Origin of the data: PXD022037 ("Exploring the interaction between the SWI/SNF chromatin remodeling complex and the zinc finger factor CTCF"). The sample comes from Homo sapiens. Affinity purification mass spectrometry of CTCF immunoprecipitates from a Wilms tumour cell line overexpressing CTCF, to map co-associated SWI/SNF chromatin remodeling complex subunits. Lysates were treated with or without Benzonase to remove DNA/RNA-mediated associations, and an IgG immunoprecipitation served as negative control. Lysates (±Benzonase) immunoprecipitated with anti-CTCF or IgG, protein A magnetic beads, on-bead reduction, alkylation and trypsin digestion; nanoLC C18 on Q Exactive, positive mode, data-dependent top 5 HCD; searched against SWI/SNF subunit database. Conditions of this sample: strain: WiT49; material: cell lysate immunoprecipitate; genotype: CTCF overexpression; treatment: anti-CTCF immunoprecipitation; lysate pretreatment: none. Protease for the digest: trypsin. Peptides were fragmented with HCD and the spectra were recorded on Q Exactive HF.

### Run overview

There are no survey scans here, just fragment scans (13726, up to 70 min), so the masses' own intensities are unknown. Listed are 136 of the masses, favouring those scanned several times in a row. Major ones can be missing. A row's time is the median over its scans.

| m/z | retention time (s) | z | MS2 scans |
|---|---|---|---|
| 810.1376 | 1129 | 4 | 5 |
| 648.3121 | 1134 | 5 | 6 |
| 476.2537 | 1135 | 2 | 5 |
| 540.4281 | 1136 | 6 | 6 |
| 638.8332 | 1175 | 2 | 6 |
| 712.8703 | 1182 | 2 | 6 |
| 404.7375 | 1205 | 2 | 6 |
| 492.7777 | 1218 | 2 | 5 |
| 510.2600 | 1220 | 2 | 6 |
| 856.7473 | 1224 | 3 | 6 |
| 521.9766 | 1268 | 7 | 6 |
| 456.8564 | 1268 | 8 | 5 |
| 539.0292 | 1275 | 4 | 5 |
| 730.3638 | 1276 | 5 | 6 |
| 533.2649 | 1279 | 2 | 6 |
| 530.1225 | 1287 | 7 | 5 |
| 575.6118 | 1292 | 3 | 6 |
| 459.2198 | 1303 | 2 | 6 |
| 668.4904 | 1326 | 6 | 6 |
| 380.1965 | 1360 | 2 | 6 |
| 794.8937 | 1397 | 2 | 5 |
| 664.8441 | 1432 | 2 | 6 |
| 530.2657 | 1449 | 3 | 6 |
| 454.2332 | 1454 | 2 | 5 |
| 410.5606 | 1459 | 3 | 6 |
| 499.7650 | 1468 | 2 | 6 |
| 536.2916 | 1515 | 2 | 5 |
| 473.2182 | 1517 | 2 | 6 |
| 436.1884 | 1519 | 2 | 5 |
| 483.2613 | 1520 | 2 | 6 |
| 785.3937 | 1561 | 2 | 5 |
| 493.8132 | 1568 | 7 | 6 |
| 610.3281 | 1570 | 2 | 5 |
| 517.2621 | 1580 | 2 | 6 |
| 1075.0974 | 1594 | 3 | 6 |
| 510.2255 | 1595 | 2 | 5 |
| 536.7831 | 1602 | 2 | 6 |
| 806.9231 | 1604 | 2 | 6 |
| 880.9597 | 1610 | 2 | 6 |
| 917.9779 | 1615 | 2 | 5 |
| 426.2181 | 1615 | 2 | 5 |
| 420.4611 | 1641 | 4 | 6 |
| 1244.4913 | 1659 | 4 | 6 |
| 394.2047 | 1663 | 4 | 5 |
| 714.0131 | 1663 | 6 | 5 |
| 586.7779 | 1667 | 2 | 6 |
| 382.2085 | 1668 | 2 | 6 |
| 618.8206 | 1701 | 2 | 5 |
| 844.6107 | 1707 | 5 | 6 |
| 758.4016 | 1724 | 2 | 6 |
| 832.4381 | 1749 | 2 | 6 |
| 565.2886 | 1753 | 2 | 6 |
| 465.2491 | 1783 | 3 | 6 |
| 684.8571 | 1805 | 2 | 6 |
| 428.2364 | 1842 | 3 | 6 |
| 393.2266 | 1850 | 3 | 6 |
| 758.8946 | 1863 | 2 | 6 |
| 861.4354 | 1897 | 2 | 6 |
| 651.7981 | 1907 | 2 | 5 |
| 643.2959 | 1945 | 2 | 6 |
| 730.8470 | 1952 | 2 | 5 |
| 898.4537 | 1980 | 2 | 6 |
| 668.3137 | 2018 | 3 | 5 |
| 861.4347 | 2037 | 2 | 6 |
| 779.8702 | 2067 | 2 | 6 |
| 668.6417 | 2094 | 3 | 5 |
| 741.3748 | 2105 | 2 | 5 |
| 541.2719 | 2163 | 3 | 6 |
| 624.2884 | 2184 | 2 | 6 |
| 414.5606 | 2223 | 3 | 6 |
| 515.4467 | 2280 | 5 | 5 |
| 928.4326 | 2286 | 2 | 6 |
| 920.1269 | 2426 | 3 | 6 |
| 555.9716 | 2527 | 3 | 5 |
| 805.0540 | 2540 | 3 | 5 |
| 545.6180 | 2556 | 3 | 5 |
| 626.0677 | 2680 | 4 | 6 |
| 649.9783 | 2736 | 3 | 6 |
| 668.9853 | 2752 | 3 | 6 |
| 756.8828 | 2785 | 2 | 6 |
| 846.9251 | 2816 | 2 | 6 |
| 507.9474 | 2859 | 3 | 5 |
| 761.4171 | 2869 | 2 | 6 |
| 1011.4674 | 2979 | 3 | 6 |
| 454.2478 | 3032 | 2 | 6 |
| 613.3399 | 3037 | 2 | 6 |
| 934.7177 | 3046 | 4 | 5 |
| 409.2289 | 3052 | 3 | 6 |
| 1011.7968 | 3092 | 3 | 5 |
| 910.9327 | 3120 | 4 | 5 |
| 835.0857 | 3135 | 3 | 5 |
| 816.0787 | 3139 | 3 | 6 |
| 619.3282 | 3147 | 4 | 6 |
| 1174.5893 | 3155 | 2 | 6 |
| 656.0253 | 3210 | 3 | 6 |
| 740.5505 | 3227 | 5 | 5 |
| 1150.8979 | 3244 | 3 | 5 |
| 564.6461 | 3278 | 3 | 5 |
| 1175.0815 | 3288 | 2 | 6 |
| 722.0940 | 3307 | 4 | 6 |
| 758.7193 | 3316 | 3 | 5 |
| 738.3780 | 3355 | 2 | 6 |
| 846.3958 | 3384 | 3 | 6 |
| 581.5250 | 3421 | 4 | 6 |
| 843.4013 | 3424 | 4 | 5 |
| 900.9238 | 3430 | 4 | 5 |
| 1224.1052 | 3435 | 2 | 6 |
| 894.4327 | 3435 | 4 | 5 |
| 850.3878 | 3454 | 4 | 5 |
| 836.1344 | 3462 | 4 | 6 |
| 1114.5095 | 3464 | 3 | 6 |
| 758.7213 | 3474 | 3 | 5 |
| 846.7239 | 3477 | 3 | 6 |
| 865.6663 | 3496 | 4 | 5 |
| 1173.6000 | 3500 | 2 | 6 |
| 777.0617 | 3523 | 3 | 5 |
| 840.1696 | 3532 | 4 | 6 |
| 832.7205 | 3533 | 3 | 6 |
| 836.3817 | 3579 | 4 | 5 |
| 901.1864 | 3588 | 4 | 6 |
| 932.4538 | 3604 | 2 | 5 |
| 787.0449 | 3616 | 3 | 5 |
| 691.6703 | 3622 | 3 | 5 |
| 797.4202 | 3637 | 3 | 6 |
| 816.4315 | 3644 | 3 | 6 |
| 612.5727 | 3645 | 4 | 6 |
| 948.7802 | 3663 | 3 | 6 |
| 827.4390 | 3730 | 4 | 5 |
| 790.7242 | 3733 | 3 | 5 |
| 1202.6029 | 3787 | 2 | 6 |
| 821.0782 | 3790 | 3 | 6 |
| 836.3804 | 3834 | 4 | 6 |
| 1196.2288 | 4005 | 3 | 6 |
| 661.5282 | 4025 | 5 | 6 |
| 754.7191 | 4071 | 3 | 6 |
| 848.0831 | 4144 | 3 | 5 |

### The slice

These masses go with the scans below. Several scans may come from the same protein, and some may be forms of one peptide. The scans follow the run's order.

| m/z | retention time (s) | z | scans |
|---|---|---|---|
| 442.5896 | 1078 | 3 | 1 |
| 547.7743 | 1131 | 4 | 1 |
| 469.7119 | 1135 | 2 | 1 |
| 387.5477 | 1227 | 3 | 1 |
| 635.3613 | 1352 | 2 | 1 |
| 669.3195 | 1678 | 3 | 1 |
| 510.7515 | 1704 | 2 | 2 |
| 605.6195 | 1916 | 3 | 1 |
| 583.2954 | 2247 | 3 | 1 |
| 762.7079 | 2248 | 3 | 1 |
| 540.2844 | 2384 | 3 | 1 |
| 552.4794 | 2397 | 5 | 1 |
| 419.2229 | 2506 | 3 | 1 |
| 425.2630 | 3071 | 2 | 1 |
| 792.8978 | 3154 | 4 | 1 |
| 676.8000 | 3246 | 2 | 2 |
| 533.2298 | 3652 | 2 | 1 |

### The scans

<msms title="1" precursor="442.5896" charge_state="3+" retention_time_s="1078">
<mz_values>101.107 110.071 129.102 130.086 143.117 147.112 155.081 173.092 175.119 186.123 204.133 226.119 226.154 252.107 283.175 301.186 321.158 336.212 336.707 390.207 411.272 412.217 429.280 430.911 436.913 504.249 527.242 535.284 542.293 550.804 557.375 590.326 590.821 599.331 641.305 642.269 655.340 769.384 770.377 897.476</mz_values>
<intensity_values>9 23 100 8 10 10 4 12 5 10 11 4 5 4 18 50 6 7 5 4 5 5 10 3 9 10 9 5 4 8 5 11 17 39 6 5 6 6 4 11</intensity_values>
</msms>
Annotation: no assignments
Leading candidate: unassigned

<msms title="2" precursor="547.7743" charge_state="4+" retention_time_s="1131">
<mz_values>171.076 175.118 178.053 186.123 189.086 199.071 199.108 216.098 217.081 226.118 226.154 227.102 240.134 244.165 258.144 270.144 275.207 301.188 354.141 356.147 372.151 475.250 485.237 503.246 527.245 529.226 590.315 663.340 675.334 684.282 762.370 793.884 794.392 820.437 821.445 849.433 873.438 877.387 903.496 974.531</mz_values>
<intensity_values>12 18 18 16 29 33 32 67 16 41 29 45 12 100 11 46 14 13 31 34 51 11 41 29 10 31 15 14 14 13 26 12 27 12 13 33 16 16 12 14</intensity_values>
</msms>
Annotation:
199.071 b2-NH3
216.098 b2
258.144 y4-H2O++
275.207 y2
356.147 internal PEE
372.151 b4-H2O
475.250 a5
485.237 b5-H2O
503.246 b5
590.315 y5
684.282 internal PEEEQA
793.884 y14++
903.496 y8
974.531 y9
Leading candidate: SQSSIVPEEEQAANKGEEKK (prob. 90%)

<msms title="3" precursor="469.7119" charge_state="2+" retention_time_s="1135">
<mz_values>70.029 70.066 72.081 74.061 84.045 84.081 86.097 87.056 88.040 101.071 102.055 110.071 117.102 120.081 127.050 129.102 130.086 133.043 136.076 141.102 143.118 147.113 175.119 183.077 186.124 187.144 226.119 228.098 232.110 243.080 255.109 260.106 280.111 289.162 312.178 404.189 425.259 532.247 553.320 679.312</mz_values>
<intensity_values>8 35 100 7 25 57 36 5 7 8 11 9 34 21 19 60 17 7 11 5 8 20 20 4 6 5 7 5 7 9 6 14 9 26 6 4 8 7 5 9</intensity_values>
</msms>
Annotation:
72.081 imm(V)
84.045 imm(Q-NH3)
87.056 imm(N)
88.040 imm(D)
101.071 imm(Q)
120.081 imm(F)
133.043 imm(C(cam))
175.119 y1
232.110 a2
260.106 b2
289.162 y2
404.189 y3
532.247 y4
679.312 y5
Leading candidate: VC(+57.02)FQDNR (prob. 99%)

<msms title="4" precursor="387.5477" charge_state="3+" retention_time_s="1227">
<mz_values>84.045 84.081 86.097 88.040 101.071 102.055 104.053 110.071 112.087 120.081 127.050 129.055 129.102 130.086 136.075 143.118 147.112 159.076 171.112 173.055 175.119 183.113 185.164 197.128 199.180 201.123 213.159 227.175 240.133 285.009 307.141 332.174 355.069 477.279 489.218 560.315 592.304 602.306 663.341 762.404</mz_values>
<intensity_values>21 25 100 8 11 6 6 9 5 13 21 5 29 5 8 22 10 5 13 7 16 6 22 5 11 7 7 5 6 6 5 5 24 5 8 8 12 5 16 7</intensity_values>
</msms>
Annotation:
84.081 imm(K-NH3)
86.097 imm(L/I)
88.040 imm(D)
112.087 imm(R-NH3)
129.102 y1-H2O
130.086 y1-NH3
147.112 y1
173.055 b2
332.174 y6++
477.279 y4
592.304 y5
663.341 y6
762.404 y7
Leading candidate: GDLIVADSSRK (prob. 99%)

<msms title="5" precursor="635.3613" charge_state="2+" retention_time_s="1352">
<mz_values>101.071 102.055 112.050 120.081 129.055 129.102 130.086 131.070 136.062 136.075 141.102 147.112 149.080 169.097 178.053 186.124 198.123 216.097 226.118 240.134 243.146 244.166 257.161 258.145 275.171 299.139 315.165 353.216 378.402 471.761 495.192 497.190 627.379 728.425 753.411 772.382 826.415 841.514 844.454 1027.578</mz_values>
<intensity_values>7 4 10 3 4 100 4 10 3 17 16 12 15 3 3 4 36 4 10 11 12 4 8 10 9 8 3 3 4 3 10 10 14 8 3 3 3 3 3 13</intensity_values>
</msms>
Annotation:
101.071 imm(Q)
102.055 imm(E)
129.102 y1-H2O
130.086 y1-NH3
147.112 y1
226.118 b2-NH3
240.134 internal PAA
243.146 b2
257.161 y2-H2O
258.145 y2-NH3
275.171 y2
315.165 internal KGE
353.216 internal PAAI
627.379 y6
728.425 y7
841.514 y8
1027.578 y10
Leading candidate: (+57.02)-GKGEITPAAIQK (prob. 45%); GKGE(+57.02)ITPAAIQK (prob. 15%); GK(+57.02)GEITPAAIQK (prob. 10%)
The doubt is over which residue is modified.

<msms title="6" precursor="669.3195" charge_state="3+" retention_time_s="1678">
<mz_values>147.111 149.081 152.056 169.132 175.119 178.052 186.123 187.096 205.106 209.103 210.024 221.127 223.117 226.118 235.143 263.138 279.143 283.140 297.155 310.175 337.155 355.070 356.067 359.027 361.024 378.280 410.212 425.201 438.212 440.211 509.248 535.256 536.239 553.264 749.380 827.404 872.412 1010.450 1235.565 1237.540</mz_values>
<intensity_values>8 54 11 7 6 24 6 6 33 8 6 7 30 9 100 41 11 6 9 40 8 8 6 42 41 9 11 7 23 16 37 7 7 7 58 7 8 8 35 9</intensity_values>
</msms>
Annotation:
147.111 y1
209.103 internal HA
226.118 internal PQ
235.143 a2
263.138 b2
297.155 internal APQ
310.175 y2
425.201 y3
440.211 internal PVQD
535.256 y4-H2O
536.239 y4-NH3
553.264 y4
749.380 y6
872.412 y15++
1010.450 y8
1235.565 y10
Leading candidate: VYATQHAPQTC(+57.02)PVQDYK (prob. 99%)

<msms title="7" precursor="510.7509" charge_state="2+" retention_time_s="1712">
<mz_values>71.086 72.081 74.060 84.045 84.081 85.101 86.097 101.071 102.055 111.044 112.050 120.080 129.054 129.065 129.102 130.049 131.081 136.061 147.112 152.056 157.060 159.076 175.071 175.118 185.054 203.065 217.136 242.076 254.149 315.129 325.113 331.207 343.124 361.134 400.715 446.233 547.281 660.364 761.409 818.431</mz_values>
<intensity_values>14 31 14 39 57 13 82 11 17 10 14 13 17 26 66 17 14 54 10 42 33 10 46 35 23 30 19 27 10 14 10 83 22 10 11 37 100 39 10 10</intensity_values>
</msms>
Annotation:
72.081 imm(V)
84.045 imm(E-H2O)
84.081 imm(K-NH3)
102.055 imm(E)
175.071 a2
175.118 y1
185.054 b2-H2O
203.065 b2
343.124 b4-H2O
361.134 b4
400.715 y7-H2O++
660.364 y5
818.431 y7
Leading candidate: SDSAKEEVR (prob. 90%)

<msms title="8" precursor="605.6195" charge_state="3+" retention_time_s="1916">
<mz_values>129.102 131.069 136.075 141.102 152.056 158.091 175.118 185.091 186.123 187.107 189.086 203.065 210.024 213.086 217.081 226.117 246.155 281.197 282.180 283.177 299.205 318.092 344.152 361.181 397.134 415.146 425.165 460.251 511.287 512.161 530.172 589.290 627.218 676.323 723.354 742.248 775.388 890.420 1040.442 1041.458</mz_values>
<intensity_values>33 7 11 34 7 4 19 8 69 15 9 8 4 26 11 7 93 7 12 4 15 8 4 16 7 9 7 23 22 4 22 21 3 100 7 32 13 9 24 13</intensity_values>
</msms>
Annotation:
141.102 b2-H2O++
158.091 y1-NH3
175.118 y1
185.091 internal PD-CO
186.123 b1
187.107 internal VS
189.086 internal SE-CO
203.065 internal DS
213.086 internal PD
217.081 internal SE
246.155 y2
281.197 b2-H2O
282.180 b2-NH3
299.205 b2
318.092 internal DSD
344.152 y3-NH3
361.181 y3
415.146 internal DPDS
425.165 internal PDPD
460.251 y4
511.287 b4
530.172 internal PDSDD
589.290 y5
627.218 internal PDPDSD
676.323 y6
723.354 b6
775.388 y7
890.420 y8
1040.442 b9
Leading candidate: (+57.02)-KIPDPDSDDVSEVDAR (prob. 80%); K(+57.02)IPDPDSDDVSEVDAR (prob. 10%)
The doubt is over which residue is modified.

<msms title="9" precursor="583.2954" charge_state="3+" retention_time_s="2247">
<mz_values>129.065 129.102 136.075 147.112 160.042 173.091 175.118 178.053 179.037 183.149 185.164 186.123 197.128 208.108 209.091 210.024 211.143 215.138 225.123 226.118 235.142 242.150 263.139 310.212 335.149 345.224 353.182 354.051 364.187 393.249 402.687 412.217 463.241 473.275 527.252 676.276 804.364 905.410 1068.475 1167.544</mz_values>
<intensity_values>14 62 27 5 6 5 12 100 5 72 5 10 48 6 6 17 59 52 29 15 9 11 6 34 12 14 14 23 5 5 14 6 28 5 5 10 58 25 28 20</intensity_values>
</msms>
Annotation:
129.102 y1-H2O
136.075 imm(Y)
147.112 y1
215.138 a2
225.123 b2-H2O
310.212 internal PIV
353.182 b3-H2O
364.187 internal VYT
402.687 y6++
463.241 y3
473.275 internal PIVY
804.364 y6
905.410 y7
1068.475 y8
1167.544 y9
Leading candidate: ELQPIVYTPEDC(+57.02)RK (prob. 90%)

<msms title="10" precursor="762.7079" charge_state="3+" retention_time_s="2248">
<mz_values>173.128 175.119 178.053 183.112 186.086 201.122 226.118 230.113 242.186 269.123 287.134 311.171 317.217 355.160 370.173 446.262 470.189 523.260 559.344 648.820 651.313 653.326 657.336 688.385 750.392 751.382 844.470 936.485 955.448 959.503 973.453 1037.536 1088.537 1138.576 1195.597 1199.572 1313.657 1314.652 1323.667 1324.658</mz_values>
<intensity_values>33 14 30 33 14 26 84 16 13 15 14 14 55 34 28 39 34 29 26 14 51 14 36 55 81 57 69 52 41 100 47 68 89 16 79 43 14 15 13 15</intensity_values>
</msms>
Annotation:
226.118 internal PQ
242.186 b2
317.217 y3
355.160 internal PQE
370.173 internal GSPQ
446.262 y4
470.189 internal PQED
559.344 y5
648.820 y12-NH3++
657.336 y12++
688.385 y6
844.470 y8
955.448 b9-H2O
959.503 y9
973.453 b9
1088.537 y10
1199.572 y11-NH3
1313.657 y12
1314.652 y12 M+1
Leading candidate: IKNENTEGSPQEDGVELEGLK (prob. 90%)
Another precursor seems to contribute: VTQGTTSVVQSFNR (2+, m/z 762.40): y1 175.119, b2 201.122, y4 523.260, y6 750.392, y8 936.485, y9 1037.536, y10 1138.576, y11 1195.597, y12 1323.667

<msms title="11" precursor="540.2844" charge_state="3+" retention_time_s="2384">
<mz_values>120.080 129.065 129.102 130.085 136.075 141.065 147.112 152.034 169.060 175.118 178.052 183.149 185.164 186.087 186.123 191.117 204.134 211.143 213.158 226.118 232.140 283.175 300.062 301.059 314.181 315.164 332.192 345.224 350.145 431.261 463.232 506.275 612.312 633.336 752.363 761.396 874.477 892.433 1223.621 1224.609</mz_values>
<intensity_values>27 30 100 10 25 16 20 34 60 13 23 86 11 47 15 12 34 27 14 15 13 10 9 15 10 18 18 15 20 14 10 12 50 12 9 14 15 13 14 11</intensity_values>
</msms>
Annotation:
129.102 y1-H2O
130.085 y1-NH3
147.112 y1
169.060 b2-NH3
186.087 b2
186.123 y2-H2O
204.134 y2
314.181 y3-H2O
315.164 y3-NH3
332.192 y3
350.145 internal PDH
431.261 y4
463.232 internal LPDH
506.275 y9++
612.312 y11++
633.336 y6
761.396 y7
874.477 y8
1223.621 y11
Leading candidate: GQPLPDHLQMAVQGK (prob. 99%)

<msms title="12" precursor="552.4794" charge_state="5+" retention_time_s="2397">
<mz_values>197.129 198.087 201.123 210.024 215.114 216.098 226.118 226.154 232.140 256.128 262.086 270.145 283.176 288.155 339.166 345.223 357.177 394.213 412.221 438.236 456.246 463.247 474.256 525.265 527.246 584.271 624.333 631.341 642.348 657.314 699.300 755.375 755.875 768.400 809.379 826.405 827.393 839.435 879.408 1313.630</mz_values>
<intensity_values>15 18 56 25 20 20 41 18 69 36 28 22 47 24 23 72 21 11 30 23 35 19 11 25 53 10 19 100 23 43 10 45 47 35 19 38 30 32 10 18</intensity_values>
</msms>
Annotation:
201.123 b2
270.145 b3-H2O
288.155 b3
357.177 b4-H2O
412.221 internal SQPV
456.246 b5-H2O
463.247 y4
474.256 b5
631.341 y6
642.348 b7-H2O
657.314 y12++
755.375 y14++
755.875 y14++ M+1
768.400 y7
839.435 y8
1313.630 y12
Leading candidate: SLSSVVSVTSSSQPVTC(+57.02)NVAHPATNTK (prob. 90%)

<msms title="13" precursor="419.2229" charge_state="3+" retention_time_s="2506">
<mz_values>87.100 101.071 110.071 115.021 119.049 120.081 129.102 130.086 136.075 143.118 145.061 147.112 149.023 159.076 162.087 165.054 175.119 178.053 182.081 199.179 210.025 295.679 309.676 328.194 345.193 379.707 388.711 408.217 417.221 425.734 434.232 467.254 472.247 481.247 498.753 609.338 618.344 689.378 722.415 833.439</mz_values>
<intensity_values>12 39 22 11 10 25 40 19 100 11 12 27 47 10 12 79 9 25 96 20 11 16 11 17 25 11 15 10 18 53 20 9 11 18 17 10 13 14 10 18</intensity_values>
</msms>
Annotation:
101.071 imm(Q)
110.071 imm(H)
136.075 imm(Y)
145.061 internal SG
159.076 internal AS
182.081 y1
309.676 b6++
345.193 b7++
379.707 b8-H2O++
388.711 b8++
408.217 b9-H2O++
417.221 b9++
472.247 b10-H2O++
481.247 b10++
618.344 b6
689.378 b7
833.439 b9
Leading candidate: HRGPGLASGQLY (prob. 99%)

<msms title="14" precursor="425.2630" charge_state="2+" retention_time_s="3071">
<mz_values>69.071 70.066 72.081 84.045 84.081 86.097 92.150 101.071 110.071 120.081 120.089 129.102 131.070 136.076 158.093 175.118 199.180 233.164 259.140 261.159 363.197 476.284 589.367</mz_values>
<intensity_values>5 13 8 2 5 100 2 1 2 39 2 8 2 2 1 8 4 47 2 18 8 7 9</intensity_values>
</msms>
Annotation:
86.097 imm(L/I)
120.081 imm(F)
158.093 y1-NH3
175.118 y1
233.164 a2
259.140 y2-NH3
261.159 b2
363.197 y3
476.284 y4
589.367 y5
Leading candidate: IFLLSTR (prob. 95%)

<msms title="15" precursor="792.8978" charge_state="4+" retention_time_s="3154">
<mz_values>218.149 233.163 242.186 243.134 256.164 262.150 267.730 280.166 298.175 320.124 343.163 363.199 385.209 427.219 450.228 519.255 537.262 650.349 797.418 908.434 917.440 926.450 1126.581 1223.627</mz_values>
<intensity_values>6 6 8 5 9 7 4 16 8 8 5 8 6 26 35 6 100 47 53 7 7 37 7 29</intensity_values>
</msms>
Annotation:
243.134 internal LE
256.164 b3
262.150 y2
280.166 internal LPS-H2O
298.175 internal LPS
363.199 y3
385.209 b4
427.219 internal PSLE
450.228 y4
519.255 y5-H2O
537.262 y5
650.349 y6
797.418 y7
908.434 y8-H2O
926.450 y8
1126.581 y10
1223.627 y11
Leading candidate: ALAEADSTKKEEETNSQLPSLEFLSSTSR (prob. 90%)

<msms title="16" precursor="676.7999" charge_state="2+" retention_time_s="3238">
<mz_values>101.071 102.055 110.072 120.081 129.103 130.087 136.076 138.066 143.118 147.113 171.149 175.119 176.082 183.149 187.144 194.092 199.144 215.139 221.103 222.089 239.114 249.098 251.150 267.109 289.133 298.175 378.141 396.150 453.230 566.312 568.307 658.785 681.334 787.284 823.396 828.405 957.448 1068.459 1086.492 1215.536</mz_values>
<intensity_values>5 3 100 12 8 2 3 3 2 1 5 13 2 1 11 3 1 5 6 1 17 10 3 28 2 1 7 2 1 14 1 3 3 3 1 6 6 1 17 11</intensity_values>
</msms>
Annotation:
102.055 imm(E)
110.072 imm(H)
120.081 imm(F)
175.119 y1
239.114 a2
249.098 b2-H2O
267.109 b2
289.133 y2-NH3
378.141 b3-H2O
396.150 b3
453.230 y3
566.312 y4
681.334 y5
787.284 b6
828.405 y6
957.448 y7
1086.492 y8
1215.536 y9
Leading candidate: HEEEFDLFMR (prob. 99%)

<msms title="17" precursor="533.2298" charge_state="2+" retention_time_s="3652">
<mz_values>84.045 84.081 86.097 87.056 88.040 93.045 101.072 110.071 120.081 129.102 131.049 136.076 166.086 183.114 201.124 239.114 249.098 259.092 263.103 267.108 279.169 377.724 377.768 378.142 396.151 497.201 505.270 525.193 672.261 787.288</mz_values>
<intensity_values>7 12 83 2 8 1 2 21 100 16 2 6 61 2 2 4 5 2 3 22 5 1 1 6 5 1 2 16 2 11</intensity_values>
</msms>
Against scan 16, the neutral mass is about 287.14 Da lighter. Shared peaks include that scan's b2, b3 and b6. Shifted by that mass: that scan's y3 to 166.086 (y1 here), y4 to 279.169 (y2 here).
Annotation:
84.045 imm(E-H2O)
86.097 imm(L/I)
88.040 imm(D)
110.071 imm(H)
120.081 imm(F)
166.086 y1
239.114 a2
249.098 b2-H2O
259.092 internal EE
263.103 b4++
267.108 b2
279.169 y2
378.142 b3-H2O
396.151 b3
497.201 a4
525.193 b4
672.261 b5
787.288 b6
Leading candidate: HEEEFDLF (prob. 99%)

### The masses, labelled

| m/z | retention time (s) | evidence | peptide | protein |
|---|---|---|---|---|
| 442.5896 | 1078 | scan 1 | unknown | - |
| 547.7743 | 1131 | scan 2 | SQSSIVPEEEQAANKGEEKK | SMARCE1 |
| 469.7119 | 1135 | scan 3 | VC(+57.02)FQDNR | Isoform 2 of Uncharacterized protein KIAA1958 (Q8N8K9-2) (or a close relative) |
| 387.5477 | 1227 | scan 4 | GDLIVADSSRK | TRIM32 |
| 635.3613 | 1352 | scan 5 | (+57.02)-GKGEITPAAIQK (only a guess) | SS18, if the peptide is right |
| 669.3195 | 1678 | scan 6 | VYATQHAPQTC(+57.02)PVQDYK | Isoform 2 of Uncharacterized protein KIAA1958 (Q8N8K9-2) |
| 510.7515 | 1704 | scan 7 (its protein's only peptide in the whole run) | SDSAKEEVR | TOR1AIP1 (rests on one peptide) |
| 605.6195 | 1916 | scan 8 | (+57.02)-KIPDPDSDDVSEVDAR (site uncertain) | SMARCA4 |
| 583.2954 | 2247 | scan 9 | ELQPIVYTPEDC(+57.02)RK | KIF18A |
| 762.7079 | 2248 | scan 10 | IKNENTEGSPQEDGVELEGLK | TOP2A |
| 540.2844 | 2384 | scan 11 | GQPLPDHLQMAVQGK | SMARCA4 |
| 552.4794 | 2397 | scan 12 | SLSSVVSVTSSSQPVTC(+57.02)NVAHPATNTK | - |
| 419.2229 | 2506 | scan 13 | HRGPGLASGQLY | DPF2 |
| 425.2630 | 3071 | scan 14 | IFLLSTR | SMARCA4 (or a close relative) |
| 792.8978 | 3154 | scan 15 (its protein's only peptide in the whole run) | ALAEADSTKKEEETNSQLPSLEFLSSTSR | ZBTB3 (rests on one peptide) |
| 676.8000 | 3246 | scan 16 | HEEEFDLFMR | SMARCA4 |
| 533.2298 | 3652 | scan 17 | HEEEFDLF | SMARCA4 |

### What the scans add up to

- Scans 3 and 6: 2 peptides of Isoform 2 of Uncharacterized protein KIAA1958 (KIAA1958, Q8N8K9-2). These scans cover residues 72-78 and 605-621 of its 738 residues. 1 of the peptides could also come from a close relative.
- Scans 8, 11, 14, 16 and 17: 5 peptides of SWI/SNF-related matrix-associated actin-dependent regulator of chromatin subfamily A member 4 (SMARCA4, P51532). These scans cover residues 193-207, 689-704, 1151-1157 and 1309-1318 of its 1647 residues. 1 of the peptides could also come from a close relative.